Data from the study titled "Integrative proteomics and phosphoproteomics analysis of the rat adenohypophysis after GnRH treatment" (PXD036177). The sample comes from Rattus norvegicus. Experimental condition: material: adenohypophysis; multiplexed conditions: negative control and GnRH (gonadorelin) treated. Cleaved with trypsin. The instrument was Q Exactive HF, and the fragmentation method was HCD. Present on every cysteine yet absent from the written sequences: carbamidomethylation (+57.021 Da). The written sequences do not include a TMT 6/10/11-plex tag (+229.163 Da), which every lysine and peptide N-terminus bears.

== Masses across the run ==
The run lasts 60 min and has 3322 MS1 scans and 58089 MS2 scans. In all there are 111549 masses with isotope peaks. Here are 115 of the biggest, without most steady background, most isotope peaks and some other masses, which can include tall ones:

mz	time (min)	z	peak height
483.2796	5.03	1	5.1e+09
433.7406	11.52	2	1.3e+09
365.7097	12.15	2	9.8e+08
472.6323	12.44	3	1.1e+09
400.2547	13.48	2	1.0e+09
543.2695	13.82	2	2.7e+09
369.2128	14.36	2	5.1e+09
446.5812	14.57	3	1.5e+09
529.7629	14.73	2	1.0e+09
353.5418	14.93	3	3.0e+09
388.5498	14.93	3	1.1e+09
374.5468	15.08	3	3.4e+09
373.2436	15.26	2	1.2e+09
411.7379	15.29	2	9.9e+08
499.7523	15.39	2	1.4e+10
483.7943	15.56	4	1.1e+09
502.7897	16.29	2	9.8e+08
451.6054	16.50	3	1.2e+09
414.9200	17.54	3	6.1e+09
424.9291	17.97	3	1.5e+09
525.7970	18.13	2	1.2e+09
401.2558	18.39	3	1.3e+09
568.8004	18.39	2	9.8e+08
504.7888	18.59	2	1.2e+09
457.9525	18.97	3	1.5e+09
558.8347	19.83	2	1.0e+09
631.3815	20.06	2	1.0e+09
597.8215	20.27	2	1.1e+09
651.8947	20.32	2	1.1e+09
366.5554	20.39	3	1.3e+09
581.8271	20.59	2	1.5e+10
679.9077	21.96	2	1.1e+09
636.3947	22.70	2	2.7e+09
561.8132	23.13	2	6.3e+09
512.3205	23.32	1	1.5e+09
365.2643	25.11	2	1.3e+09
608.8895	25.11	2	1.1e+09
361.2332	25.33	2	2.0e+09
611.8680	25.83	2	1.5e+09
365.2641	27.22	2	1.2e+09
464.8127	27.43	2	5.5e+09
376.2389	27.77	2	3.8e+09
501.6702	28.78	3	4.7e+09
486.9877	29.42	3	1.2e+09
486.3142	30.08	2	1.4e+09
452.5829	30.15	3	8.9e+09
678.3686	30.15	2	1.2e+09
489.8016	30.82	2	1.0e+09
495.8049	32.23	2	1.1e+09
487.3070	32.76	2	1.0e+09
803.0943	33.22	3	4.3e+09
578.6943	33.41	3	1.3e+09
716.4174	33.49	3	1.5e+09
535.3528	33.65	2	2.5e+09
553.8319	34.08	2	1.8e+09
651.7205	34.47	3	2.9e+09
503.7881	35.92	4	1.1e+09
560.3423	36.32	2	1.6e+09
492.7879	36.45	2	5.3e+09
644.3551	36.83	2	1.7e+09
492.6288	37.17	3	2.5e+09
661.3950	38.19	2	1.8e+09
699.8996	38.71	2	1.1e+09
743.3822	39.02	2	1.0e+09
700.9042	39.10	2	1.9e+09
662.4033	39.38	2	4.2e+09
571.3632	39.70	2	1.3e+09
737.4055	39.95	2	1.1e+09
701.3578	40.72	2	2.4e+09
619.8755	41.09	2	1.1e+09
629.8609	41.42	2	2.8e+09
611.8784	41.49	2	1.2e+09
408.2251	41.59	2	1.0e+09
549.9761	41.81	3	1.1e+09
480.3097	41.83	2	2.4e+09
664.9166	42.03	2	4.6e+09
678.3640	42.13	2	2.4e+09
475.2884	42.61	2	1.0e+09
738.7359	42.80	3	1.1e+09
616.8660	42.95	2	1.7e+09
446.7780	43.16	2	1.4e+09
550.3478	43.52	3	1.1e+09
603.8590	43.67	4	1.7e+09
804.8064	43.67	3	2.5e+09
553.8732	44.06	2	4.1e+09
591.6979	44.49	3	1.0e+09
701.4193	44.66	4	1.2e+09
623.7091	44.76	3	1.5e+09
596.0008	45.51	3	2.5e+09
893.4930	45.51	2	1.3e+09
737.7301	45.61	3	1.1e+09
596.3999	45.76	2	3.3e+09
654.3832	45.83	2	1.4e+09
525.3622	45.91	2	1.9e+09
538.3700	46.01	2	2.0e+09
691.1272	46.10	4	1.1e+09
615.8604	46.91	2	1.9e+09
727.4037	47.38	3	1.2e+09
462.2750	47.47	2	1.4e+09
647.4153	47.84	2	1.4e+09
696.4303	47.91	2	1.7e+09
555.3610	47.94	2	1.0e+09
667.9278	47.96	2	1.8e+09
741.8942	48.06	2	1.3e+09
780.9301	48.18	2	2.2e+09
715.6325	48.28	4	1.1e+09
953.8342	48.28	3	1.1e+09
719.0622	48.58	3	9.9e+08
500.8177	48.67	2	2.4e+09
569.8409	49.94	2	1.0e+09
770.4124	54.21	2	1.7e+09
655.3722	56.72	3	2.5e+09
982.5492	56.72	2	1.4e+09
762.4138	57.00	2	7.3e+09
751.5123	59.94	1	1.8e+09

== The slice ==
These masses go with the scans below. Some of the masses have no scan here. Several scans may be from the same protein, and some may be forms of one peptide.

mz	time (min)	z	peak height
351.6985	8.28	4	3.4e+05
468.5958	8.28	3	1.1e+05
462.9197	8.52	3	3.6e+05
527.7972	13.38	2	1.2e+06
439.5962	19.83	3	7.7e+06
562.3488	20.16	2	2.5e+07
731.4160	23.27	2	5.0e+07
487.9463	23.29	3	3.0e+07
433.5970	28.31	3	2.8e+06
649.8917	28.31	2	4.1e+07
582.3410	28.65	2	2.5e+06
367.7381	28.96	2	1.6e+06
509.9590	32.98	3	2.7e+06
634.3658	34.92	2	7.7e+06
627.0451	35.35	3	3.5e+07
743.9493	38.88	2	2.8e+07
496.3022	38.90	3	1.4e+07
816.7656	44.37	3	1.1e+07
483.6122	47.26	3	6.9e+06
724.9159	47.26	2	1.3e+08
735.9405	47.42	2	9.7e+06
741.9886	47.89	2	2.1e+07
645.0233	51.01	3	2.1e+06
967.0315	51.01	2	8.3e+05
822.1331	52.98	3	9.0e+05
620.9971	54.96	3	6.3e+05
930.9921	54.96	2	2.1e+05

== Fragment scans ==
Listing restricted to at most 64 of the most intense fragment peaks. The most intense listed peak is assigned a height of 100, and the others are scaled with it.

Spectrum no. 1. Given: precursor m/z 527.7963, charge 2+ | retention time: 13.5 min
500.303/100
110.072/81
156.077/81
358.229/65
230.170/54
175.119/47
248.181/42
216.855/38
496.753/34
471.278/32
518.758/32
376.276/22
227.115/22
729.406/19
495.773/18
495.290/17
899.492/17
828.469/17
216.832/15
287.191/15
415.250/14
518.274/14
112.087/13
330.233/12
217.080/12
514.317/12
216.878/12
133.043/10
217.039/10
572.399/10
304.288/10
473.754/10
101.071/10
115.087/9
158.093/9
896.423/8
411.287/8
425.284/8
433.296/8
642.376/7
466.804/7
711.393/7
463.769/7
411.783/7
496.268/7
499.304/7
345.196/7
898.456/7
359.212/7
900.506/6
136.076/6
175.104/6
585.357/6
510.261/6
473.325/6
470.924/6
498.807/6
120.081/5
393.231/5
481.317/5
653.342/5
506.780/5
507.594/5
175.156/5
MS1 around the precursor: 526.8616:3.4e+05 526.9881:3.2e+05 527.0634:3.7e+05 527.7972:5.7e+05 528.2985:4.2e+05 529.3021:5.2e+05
Ion assignments:
110.072 Imm-H
156.077 y1
227.115 y2
230.170 whole tag
287.191 b1
415.250 b3
514.317 b4
585.357 b5
642.376 b6
711.393 y8
729.406 b7
828.469 b8
Hits:
1) GGAVAGSVAH	99%

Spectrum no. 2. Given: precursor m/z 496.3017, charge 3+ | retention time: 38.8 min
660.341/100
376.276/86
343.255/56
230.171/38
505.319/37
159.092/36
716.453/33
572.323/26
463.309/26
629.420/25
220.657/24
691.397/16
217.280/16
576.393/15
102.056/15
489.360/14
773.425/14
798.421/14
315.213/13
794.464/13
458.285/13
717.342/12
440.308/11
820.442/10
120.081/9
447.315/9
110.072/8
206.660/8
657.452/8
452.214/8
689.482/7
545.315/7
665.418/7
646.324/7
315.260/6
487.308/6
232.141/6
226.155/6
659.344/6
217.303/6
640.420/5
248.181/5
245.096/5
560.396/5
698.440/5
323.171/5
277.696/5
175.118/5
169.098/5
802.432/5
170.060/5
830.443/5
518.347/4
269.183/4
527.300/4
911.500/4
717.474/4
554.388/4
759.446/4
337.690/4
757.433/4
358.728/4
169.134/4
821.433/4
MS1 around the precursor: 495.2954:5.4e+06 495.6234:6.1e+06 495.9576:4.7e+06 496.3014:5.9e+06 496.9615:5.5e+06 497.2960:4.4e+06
Ion assignments:
102.056 Imm-E
230.171 whole tag
315.260 a1
343.255 b1
376.276 y1
458.285 b2
463.309 y2
572.323 b3
576.393 y3
689.482 y4
798.421 b5
911.500 b6
Hits:
1) IDNPELISK	99%
Probably mixed in: LPPQEWEK [z=3] - b2 440.308, y2 505.319, b4 665.418, y3 691.397, b5 794.464, y4 820.442

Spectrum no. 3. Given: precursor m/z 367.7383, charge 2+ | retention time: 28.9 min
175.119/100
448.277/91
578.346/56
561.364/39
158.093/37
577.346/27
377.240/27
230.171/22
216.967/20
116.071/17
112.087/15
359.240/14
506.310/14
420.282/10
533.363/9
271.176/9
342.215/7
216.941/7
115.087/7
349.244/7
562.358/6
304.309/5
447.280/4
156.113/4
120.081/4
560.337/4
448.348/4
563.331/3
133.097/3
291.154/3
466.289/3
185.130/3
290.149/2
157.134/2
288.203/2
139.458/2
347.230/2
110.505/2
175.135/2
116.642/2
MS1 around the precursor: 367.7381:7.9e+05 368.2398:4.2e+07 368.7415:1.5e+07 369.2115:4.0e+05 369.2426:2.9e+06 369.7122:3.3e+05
Ion assignments: nothing assigned
Hits: no peptide assigned

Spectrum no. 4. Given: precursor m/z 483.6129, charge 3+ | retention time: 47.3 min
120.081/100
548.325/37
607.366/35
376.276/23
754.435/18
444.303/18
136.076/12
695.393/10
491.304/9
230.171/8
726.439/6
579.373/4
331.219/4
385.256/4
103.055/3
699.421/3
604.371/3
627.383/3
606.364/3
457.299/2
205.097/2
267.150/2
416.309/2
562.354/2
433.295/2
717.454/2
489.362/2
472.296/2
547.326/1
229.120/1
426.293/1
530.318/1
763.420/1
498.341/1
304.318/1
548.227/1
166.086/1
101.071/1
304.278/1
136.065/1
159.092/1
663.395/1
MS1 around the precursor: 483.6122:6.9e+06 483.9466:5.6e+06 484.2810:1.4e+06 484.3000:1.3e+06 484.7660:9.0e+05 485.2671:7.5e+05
Ion assignments:
120.081 Imm-F
136.076 Imm-Y
205.097 internal-FG
230.171 whole tag
331.219 b1
376.276 y1
416.309 a2
426.293 b2-H2O
444.303 b2
491.304 y2
530.318 y3-H2O
548.325 y3
579.373 a3
607.366 b3
695.393 y4
726.439 a4
754.435 b4
Hits:
1) TIYFFGDK	99%

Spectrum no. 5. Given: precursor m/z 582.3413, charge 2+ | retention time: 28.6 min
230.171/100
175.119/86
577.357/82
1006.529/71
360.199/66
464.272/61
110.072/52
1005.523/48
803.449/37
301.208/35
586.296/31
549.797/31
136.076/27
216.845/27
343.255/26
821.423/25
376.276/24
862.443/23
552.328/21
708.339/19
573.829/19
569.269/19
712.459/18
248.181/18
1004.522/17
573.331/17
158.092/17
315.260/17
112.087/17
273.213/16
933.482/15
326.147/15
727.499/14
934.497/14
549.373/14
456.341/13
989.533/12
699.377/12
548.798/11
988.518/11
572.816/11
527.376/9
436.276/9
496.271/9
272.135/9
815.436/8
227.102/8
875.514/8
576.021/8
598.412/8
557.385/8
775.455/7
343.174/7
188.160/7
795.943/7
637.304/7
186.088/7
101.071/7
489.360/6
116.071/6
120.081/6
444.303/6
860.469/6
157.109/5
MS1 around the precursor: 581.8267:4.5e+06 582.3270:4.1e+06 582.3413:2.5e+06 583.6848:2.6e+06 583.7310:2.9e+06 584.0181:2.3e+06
Ion assignments:
112.087 Imm-R-NH3
136.076 Imm-Y
157.109 y1-H2O
158.092 y1-NH3
175.119 y1
186.088 internal-AGG
230.171 whole tag
272.135 y2-NH3
315.260 a1
343.255 b1
456.341 b2
527.376 b3
573.331 prec-H2O++
573.829 prec-NH3++
598.412 b4
637.304 y6
708.339 y7
712.459 b6
821.423 y8
875.514 b7
Hits:
1) LIAAGGYNR	99%
Probably mixed in: AYIPEGQR [z=2] - y3 360.199, b2 464.272, b3 577.357, y5 586.296, y6 699.377, b5 803.449, b6 860.469, y7 862.443

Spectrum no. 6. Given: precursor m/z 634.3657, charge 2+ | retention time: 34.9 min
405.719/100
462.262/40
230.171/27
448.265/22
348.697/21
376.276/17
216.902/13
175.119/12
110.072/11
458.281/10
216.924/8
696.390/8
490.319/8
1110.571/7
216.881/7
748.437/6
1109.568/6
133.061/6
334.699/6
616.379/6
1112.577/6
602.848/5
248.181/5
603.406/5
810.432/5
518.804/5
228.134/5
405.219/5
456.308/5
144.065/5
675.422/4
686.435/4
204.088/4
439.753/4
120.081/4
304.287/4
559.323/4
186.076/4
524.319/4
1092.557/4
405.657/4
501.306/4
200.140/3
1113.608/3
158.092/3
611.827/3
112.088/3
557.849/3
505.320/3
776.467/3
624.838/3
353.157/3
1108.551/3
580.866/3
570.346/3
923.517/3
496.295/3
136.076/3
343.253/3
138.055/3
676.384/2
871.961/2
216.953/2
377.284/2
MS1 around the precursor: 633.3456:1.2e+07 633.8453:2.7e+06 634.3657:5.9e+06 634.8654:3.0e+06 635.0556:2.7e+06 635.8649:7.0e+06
Ion assignments:
110.072 Imm-H
133.061 y1
200.140 internal-NI-CO
228.134 internal-NI
230.171 whole tag
343.253 b1
348.697 b4++
353.157 internal-THN
405.719 b5++
458.281 b2
462.262 b6++
518.804 b7++
559.323 b3
696.390 b4
810.432 b5
923.517 b6
Hits:
1) IDTHNIIVN	99%

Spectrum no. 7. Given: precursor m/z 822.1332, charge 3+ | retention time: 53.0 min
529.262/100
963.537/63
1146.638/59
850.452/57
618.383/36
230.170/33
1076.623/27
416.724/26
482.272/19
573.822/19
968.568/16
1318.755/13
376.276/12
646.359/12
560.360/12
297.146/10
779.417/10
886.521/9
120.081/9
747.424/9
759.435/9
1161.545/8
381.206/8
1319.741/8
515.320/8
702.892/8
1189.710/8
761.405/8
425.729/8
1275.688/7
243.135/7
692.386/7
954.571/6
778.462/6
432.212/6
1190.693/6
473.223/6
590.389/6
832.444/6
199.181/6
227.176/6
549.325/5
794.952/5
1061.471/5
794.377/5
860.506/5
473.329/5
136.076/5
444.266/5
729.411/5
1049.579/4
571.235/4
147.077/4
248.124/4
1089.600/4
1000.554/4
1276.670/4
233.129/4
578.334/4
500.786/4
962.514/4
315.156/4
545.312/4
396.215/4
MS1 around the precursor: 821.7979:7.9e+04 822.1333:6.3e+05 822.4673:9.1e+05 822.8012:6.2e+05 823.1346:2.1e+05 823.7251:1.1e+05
Ion assignments:
120.081 Imm-F
136.076 Imm-Y
147.077 y1
199.181 internal-LL-CO
227.176 internal-LL
230.170 whole tag
243.135 internal-LE
248.124 y2
432.212 y4
444.266 b2
529.262 y5
545.312 b3
573.822 y8++
618.383 internal-PYK
692.386 b4
747.424 internal-EPYK
761.405 b5-H2O
779.417 b5
832.444 b6-H2O
850.452 b6
886.521 y6
963.537 b7
968.568 b13++
1049.579 y7
1076.623 b8
1146.638 y8
1189.710 b9
1275.688 y9
1318.755 b10
Hits:
1) VN[Deamidated]TFSALLLEPYKPPSTQ	98%

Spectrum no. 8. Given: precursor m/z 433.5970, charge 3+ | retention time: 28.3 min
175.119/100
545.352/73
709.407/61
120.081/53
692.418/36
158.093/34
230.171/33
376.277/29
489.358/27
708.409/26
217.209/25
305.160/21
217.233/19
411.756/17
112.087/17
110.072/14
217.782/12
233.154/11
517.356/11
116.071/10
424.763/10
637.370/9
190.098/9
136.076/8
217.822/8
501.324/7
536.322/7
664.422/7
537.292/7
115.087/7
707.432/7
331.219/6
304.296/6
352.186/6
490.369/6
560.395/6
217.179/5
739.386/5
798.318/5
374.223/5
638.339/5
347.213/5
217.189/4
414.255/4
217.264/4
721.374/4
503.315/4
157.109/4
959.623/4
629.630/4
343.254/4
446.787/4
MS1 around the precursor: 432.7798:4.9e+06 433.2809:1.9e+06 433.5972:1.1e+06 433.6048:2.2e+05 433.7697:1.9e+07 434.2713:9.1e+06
Ion assignments:
136.076 Imm-Y
230.171 whole tag
374.223 b2
376.277 y1
489.358 y2
537.292 b3
560.395 y3
638.339 b4
721.374 b5-H2O
739.386 b5
Hits:
1) GSYTTALK	90%

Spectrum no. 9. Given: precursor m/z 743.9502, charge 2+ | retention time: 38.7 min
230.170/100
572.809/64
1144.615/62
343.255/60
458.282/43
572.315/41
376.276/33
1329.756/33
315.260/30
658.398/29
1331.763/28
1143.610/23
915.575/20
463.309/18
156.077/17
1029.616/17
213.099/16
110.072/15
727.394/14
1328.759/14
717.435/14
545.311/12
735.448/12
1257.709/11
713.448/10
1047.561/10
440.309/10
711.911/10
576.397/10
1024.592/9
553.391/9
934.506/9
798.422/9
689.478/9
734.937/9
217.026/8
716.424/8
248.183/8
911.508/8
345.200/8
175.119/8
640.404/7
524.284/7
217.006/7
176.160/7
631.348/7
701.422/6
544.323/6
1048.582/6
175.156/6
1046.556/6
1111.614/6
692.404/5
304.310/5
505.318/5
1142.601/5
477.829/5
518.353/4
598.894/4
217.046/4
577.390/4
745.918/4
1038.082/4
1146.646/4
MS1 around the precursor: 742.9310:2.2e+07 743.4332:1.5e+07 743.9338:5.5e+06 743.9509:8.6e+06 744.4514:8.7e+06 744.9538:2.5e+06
The same neutral mass as scan 2, in a different charge state and at about the same time. The peaks in common include that scan's b1, b2, b5, b6, y1, y2, y3 and y4.
Ion assignments:
230.170 whole tag
315.260 a1
343.255 b1
376.276 y1
458.282 b2
463.309 y2
576.397 y3
689.478 y4
798.422 b5
911.508 b6
915.575 y6
1024.592 b7
1029.616 y7
1111.614 b8
Hits:
1) IDNPELISK	99%

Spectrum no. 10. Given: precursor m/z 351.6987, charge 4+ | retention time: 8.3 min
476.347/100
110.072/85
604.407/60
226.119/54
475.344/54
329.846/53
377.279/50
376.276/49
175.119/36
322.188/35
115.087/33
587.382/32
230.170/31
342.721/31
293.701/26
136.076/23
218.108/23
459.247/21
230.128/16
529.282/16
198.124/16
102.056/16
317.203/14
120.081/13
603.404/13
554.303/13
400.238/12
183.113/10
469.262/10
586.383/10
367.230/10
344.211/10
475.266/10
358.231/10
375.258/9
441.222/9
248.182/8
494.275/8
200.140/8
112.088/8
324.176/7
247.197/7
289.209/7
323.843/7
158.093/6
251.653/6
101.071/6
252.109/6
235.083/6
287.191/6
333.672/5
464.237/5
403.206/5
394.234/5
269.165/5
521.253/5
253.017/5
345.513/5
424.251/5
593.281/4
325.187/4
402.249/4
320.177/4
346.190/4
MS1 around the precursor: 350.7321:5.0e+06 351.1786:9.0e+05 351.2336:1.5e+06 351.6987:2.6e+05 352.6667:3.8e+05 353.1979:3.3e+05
Ion assignments:
101.071 Imm-Q
102.056 Imm-E
110.072 Imm-H
112.088 Imm-R-NH3
158.093 y1-NH3
175.119 y1
230.170 whole tag
346.190 y5++
358.231 b1
403.206 y6++
441.222 y3
469.262 b2-NH3
554.303 y4
Hits:
1) QQINHLHER	99%

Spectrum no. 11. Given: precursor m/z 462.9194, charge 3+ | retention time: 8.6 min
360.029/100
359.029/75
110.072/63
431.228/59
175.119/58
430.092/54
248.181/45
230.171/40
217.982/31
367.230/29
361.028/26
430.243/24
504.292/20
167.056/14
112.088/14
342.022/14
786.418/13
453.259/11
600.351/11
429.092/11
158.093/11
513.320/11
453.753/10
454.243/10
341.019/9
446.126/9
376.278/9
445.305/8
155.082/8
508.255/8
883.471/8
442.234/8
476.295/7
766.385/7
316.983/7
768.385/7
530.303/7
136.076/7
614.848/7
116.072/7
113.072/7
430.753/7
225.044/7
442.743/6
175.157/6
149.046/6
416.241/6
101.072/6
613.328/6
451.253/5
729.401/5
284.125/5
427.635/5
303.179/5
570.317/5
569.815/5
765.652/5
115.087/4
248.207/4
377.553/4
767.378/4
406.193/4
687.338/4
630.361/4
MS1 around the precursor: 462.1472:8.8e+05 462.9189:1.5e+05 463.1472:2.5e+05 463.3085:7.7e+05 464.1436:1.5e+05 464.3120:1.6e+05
Ion assignments:
110.072 Imm-H
112.088 Imm-R-NH3
158.093 y1-NH3
175.119 y1
230.171 whole tag
284.125 internal-PGE
303.179 y3
367.230 b1
442.234 y9++
476.295 a2
504.292 b2
513.320 y5
600.351 y6
729.401 y7
786.418 y8
883.471 y9
Hits:
1) HHPGESPLGAR	99%

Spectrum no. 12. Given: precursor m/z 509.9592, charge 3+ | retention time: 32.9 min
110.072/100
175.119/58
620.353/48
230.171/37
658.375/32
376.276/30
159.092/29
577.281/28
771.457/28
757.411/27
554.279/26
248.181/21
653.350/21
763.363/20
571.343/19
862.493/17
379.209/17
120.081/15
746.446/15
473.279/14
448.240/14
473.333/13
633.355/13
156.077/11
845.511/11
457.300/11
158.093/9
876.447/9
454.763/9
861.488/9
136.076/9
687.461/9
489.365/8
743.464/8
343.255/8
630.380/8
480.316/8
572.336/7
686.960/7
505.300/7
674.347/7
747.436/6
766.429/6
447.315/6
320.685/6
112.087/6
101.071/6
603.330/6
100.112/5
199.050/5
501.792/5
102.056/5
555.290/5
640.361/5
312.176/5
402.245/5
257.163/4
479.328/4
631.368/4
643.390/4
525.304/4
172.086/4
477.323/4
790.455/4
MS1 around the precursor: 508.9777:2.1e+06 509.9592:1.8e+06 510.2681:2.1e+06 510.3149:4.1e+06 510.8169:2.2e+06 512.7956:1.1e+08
Ion assignments:
101.071 Imm-Q
110.072 Imm-H
112.087 Imm-R-NH3
120.081 Imm-F
158.093 y1-NH3
175.119 y1
230.171 whole tag
257.163 y2-NH3
343.255 b1
379.209 y6++
402.245 y3
454.763 b6++
457.300 b2
473.279 y4
571.343 b3
603.330 y5-NH3
620.353 y5
630.380 a4
640.361 b4-H2O
658.375 b4
743.464 a5
757.411 y6
771.457 b5
Hits:
1) LNNSLHFAQVR	99%

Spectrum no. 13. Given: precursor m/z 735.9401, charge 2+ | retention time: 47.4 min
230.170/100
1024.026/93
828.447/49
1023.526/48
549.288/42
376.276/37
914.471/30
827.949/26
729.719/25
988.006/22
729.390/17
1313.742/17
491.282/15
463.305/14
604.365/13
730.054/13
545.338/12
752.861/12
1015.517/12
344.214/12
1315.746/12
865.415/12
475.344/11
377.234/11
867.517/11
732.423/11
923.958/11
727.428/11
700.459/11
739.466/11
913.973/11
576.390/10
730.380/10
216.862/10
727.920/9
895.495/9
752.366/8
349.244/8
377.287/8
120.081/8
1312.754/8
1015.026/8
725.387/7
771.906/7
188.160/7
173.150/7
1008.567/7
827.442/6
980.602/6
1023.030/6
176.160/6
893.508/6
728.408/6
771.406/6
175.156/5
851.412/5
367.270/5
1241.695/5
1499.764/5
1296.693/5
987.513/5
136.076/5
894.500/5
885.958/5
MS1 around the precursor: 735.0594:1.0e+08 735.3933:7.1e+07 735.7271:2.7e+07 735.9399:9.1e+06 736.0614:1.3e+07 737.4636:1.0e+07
Ion assignments:
120.081 Imm-F
136.076 Imm-Y
230.170 whole tag
344.214 b1
376.276 y1
463.305 y2
491.282 b2
576.390 y3
604.365 b3
727.428 prec-NH3++
732.423 b4
739.466 y4
867.517 y5
895.495 b5
980.602 y6
1008.567 b6
Hits:
1) NFIQYLSK	99%

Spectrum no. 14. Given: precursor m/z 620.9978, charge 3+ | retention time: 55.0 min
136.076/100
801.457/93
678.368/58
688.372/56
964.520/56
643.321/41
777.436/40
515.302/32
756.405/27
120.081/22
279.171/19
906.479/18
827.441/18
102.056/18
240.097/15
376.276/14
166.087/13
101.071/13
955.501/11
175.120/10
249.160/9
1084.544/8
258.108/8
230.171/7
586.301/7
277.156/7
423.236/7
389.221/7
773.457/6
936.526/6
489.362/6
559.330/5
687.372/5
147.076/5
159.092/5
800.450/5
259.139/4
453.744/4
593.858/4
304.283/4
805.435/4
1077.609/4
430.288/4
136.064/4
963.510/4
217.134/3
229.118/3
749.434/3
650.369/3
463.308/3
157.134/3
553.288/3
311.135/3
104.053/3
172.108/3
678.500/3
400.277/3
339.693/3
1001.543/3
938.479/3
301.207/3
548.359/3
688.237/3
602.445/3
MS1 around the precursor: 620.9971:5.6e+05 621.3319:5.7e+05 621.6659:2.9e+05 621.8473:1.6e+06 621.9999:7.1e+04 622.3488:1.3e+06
Ion assignments:
101.071 Imm-Q
102.056 Imm-E
120.081 Imm-F
136.076 Imm-Y
175.120 y1
229.118 internal-VE
230.171 whole tag
240.097 internal-EQ-H2O
258.108 internal-EQ
259.139 y2-NH3
301.207 b1
400.277 b2
423.236 y3
515.302 b3
586.301 y4
643.321 y5
650.369 a4
678.368 b4
756.405 y6
777.436 b5
827.441 y7
906.479 b6
938.479 y8-NH3
955.501 y8
1084.544 y9
Hits:
1) AVDYVEQALGYFTR	99%

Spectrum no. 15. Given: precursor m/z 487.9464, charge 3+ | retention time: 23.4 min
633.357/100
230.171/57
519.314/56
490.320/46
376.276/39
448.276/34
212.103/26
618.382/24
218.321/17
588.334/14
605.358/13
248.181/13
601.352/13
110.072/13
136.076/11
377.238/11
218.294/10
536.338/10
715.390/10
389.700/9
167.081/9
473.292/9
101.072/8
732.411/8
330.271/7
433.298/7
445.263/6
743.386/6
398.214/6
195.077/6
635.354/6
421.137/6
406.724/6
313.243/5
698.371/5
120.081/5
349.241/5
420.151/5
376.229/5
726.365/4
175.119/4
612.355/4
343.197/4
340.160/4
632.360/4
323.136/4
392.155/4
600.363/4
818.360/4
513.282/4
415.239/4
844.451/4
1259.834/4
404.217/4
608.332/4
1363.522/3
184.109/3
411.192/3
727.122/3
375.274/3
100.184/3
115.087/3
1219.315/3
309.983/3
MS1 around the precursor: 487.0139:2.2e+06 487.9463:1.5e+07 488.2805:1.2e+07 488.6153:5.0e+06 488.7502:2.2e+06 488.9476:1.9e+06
Ion assignments:
101.072 Imm-Q
120.081 Imm-F
184.109 internal-NP-CO
212.103 internal-NP
230.171 whole tag
340.160 internal-PNQ
349.241 a1
376.276 y1
377.238 b1
406.724 y5-NH3++
415.239 y5++
448.276 b2
473.292 y2-NH3
490.320 y2
519.314 b3
600.363 y3-H2O
601.352 y3-NH3
605.358 a4
618.382 y3
633.357 b4
715.390 y4-NH3
844.451 b6
Hits:
1) FAANPNQNK	99%

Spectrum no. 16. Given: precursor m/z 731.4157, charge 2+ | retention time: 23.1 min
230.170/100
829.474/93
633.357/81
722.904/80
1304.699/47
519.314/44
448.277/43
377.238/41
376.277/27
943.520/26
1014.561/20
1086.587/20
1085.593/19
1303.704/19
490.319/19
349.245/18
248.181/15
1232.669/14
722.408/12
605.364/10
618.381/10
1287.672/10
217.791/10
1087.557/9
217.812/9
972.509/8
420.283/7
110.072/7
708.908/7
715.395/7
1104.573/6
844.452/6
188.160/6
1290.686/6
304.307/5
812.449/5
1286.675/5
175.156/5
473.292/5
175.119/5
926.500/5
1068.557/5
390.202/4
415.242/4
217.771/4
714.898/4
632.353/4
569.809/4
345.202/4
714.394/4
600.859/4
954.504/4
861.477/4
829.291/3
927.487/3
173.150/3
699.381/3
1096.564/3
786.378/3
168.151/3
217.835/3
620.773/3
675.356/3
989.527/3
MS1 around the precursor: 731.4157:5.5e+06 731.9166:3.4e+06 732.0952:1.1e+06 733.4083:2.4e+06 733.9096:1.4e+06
The same neutral mass as scan 15, at another charge and at about the same time. Recurring here: that scan's b2, b3, b4, b6, y1, y2, y3 and y5++.
Ion assignments:
230.170 whole tag
349.245 a1
376.277 y1
377.238 b1
415.242 y5++
420.283 a2
448.277 b2
473.292 y2-NH3
490.319 y2
519.314 b3
605.364 a4
618.381 y3
633.357 b4
715.395 y4-NH3
722.408 prec-H2O++
722.904 prec-NH3++
812.449 y5-NH3
829.474 y5
844.452 b6
926.500 y6-NH3
943.520 y6
954.504 b7-H2O
972.509 b7
1014.561 y7
1068.557 b8-H2O
1085.593 y8
1086.587 y8 iso1
Hits:
1) FAANPNQNK	99%

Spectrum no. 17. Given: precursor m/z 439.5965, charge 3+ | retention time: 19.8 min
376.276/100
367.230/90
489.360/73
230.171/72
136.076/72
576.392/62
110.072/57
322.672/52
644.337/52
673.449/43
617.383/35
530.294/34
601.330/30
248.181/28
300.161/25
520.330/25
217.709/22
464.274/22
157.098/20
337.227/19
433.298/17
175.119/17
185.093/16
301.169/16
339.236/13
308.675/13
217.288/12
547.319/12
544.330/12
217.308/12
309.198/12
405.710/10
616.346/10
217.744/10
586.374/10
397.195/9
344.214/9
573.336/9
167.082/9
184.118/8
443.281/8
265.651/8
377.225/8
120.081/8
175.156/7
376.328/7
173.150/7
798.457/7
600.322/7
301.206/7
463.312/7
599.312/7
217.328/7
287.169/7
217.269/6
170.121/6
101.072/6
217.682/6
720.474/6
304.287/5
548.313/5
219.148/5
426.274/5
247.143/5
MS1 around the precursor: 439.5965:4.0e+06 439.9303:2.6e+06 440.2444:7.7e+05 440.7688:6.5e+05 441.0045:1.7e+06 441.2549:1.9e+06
Ion assignments:
110.072 Imm-H
136.076 Imm-Y
157.098 internal-PS-CO
167.082 internal-PS-H2O
184.118 b1++
185.093 internal-PS
230.171 whole tag
265.651 b2++
322.672 b3++
337.227 y4++
339.236 a1
367.230 b1
376.276 y1
405.710 b5-H2O++
489.360 y2
530.294 b2
576.392 y3
616.346 a3
644.337 b3
673.449 y4
Hits:
1) HYNPSLK	99%

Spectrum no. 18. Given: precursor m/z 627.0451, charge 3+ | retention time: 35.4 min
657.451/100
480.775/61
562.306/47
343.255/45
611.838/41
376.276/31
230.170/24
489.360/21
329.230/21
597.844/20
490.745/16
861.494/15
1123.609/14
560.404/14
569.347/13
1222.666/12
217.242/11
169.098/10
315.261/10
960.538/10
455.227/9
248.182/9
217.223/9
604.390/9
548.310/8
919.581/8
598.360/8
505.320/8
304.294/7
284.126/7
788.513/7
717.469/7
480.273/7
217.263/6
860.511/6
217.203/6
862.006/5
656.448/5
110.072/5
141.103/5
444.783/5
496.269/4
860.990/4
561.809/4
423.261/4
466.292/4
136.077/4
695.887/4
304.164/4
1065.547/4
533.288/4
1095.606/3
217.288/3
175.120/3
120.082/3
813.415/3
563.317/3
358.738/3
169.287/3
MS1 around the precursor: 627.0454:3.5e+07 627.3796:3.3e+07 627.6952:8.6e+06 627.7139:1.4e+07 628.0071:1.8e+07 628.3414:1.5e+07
Ion assignments:
136.077 Imm-Y
141.103 internal-PA-CO
169.098 internal-PA
230.170 whole tag
329.230 y4++
358.738 b2++
376.276 y1
423.261 b3++
480.775 b4++
489.360 y2
560.404 y3
562.306 b5++
611.838 b6++
657.451 y4
695.887 b8++
919.581 y6
960.538 b4
1095.606 a5
1123.609 b5
1222.666 b6
Hits:
1) KEEDYVPALK	99%

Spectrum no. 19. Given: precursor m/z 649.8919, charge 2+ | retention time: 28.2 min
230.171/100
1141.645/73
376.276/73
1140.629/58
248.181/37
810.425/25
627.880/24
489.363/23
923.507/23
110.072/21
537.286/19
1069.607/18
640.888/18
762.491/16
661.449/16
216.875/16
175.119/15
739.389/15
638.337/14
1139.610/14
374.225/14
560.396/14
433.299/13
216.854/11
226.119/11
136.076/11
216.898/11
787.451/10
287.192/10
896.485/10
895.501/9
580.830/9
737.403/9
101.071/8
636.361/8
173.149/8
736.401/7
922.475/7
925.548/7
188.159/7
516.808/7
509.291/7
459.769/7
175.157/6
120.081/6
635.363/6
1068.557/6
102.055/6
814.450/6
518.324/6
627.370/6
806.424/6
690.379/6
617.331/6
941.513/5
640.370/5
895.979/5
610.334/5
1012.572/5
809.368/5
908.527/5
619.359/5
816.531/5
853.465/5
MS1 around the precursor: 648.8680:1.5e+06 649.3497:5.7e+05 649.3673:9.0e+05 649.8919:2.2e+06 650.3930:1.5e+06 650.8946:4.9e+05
Same neutral mass as scan 8, at another charge and at about the same time. The peaks in common include that scan's b2, b3, b4, b5, y1, y2 and y3.
Ion assignments:
136.076 Imm-Y
230.171 whole tag
287.192 b1
374.225 b2
376.276 y1
489.363 y2
509.291 a3
537.286 b3
560.396 y3
638.337 b4
640.888 prec-H2O++
661.449 y4
739.389 b5
762.491 y5
810.425 b6
908.527 y6-NH3
923.507 b7
925.548 y6
1012.572 y7
Hits:
1) GSYTTALK	99%

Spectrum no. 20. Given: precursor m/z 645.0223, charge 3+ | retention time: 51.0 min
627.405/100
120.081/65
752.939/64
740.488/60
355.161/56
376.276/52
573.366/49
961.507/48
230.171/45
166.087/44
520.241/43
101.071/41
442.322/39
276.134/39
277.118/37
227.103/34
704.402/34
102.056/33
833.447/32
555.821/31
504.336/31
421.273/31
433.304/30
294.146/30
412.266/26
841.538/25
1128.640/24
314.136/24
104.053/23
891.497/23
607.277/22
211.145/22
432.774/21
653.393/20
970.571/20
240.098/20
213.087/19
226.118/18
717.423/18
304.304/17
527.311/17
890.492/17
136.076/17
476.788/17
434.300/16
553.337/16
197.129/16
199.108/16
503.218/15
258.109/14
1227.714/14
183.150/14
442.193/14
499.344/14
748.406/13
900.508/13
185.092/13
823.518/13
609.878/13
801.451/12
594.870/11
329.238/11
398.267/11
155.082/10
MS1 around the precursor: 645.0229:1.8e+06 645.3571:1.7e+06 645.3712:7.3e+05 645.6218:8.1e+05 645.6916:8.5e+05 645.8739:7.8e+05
Ion assignments:
101.071 Imm-Q
102.056 Imm-E
120.081 Imm-F
166.087 y1
230.171 whole tag
276.134 y2-H2O
277.118 y2-NH3
294.146 y2
314.136 internal-SPE
329.238 b1
355.161 internal-PEQ
442.193 internal-SPEQ
442.322 b2
499.344 b3
503.218 y4-NH3
520.241 y4
607.277 y5
627.405 b4
740.488 b5
823.518 b6-H2O
841.538 b6
970.571 b7
1128.640 b9
1227.714 b10
Hits:
1) VLGQLTETGVVSPEQF	99%

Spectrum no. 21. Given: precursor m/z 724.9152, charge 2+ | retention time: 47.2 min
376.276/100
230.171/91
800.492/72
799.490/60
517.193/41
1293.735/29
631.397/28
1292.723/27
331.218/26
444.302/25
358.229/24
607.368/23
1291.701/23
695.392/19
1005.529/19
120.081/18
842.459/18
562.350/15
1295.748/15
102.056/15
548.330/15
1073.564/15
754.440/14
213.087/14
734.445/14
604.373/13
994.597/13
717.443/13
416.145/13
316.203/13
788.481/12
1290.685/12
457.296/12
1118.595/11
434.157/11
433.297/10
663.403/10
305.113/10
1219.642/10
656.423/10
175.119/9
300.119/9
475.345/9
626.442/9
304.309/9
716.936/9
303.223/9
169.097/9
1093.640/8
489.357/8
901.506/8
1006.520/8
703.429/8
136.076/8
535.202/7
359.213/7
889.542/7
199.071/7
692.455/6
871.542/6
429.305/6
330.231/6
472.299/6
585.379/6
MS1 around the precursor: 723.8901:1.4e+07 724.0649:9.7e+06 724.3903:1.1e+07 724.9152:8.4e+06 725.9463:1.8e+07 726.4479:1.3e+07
The same neutral mass as scan 4, at another charge and at about the same time. Recurring here: that scan's b1, b2, b3, b4, y1, y3 and y4.
Ion assignments:
120.081 Imm-F
136.076 Imm-Y
230.171 whole tag
303.223 a1
331.218 b1
376.276 y1
444.302 b2
548.330 y3
607.368 b3
695.392 y4
754.440 b4
842.459 y5
901.506 b5
1005.529 y6
1073.564 b7
1118.595 y7
Hits:
1) TIYFFGDK	99%

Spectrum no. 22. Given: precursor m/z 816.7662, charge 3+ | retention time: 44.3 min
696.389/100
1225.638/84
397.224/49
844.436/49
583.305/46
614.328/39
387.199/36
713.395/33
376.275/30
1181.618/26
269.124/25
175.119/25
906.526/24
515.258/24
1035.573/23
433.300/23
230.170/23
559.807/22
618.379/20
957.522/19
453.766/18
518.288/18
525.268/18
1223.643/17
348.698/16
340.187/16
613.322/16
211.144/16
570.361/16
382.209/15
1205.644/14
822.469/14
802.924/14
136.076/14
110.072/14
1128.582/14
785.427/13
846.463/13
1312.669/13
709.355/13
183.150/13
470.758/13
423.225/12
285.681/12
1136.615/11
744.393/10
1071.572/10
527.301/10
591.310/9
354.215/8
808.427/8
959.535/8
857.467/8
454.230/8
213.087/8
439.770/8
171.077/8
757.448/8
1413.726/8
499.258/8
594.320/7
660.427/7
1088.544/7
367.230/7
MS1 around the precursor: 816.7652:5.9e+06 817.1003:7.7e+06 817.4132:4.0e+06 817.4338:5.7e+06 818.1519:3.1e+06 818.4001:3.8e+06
Ion assignments:
110.072 Imm-H
175.119 y1
183.150 internal-LP-CO
211.144 internal-LP
213.087 internal-PD
230.170 whole tag
269.124 internal-PGN
340.187 internal-PLE
348.698 b4++
367.230 b1
382.209 internal-PGNL
387.199 y3
397.224 b5++
453.766 b6++
515.258 y4
518.288 b7++
559.807 b8-H2O++
583.305 b3
613.322 y11++
614.328 y5
696.389 b4
713.395 y6
802.924 b13++
844.436 y7
906.526 b6
957.522 y8
1035.573 b7
1071.572 y9
1128.582 y10
1136.615 b8
1205.644 b9-H2O
1223.643 b9
1225.638 y11
1312.669 y12
1413.726 y13
Hits:
1) HTDLPLETSPGNLMVVQPDR	99%

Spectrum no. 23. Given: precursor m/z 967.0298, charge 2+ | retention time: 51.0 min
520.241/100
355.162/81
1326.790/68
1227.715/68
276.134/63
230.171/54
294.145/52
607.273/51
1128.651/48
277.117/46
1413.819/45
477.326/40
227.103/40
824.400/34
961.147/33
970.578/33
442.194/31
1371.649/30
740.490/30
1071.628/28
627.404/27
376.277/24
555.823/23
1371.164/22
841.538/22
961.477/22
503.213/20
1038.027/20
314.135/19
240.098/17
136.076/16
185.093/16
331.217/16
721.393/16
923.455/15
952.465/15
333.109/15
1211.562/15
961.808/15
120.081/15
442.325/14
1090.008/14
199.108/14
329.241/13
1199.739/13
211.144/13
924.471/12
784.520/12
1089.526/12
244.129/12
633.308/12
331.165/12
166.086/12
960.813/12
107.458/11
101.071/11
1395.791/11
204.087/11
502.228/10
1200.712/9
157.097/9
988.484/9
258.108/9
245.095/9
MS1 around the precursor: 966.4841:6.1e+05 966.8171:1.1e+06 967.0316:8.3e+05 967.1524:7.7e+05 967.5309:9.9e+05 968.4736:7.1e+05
The same neutral mass as scan 20, at another charge and at about the same time. Shared peaks include that scan's b6, b7, b9, b10, y1, y2, y4 and y5.
Ion assignments:
101.071 Imm-Q
120.081 Imm-F
157.097 internal-GV
166.086 y1
185.093 internal-SP
199.108 internal-PE-CO
227.103 internal-PE
230.171 whole tag
240.098 internal-EQ-H2O
258.108 internal-EQ
276.134 y2-H2O
277.117 y2-NH3
294.145 y2
314.135 internal-SPE
329.241 b1
355.162 internal-PEQ
442.194 internal-SPEQ
442.325 b2
502.228 y4-H2O
503.213 y4-NH3
520.241 y4
607.273 y5
627.404 b4
740.490 b5
841.538 b6
970.578 b7
1071.628 b8
1128.651 b9
1227.715 b10
1326.790 b11
1395.791 b12-H2O
1413.819 b12
Hits:
1) VLGQLTETGVVSPEQF	99%

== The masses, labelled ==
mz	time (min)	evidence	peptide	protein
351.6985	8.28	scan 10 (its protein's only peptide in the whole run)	QQINHLHER	Cep85l (rests on one peptide)
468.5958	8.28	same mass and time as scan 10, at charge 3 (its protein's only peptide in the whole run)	QQINHLHER	Cep85l (rests on one peptide)
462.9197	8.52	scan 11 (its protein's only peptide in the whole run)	HHPGESPLGAR	Slf2 (rests on one peptide)
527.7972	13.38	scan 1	GGAVAGSVAH	Skic3
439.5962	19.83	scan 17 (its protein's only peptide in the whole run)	HYNPSLK	Ig-like domain-containing protein (A0A8I5ZLU0) (rests on one peptide)
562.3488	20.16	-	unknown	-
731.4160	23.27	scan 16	FAANPNQNK	Elavl1
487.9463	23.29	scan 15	FAANPNQNK	Elavl1
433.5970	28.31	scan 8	GSYTTALK	Skic3
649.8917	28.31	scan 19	GSYTTALK	Skic3
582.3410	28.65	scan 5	LIAAGGYNR	Ivns1abp
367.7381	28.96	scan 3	unknown	-
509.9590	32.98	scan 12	LNNSLHFAQVR	Naa25
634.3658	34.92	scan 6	IDTHNIIVN	Get3
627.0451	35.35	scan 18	KEEDYVPALK	Skic3
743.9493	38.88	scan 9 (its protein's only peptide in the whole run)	IDNPELISK	Xk (rests on one peptide)
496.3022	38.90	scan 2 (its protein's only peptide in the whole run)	IDNPELISK	Xk (rests on one peptide)
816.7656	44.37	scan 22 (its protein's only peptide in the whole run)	HTDLPLETSPGNLMVVQPDR	Pik3ap1 (rests on one peptide)
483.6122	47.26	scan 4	TIYFFGDK	Pmm2
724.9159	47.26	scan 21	TIYFFGDK	Pmm2
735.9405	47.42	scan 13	NFIQYLSK	Skic3
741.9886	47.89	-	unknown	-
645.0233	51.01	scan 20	VLGQLTETGVVSPEQF	Gnpnat1
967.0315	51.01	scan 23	VLGQLTETGVVSPEQF	Gnpnat1
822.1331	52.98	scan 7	VN[Deamidated]TFSALLLEPYKPPSTQ	Get3
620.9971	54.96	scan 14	AVDYVEQALGYFTR	Skic3
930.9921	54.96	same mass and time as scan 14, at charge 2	AVDYVEQALGYFTR	Skic3

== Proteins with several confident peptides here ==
- Scans 1, 8, 13, 14, 18 and 19: 5 peptides of SKI3 subunit of superkiller complex (Skic3, D3ZL50). These scans cover residues 207-214, 612-619, 661-670, 692-705 and 1212-1221 of its 1563 residues.
- Scans 6 and 7: 2 peptides of ATPase Get3 (Get3, G3V9T7). These scans cover residues 270-278 and 331-348 of its 348 residues.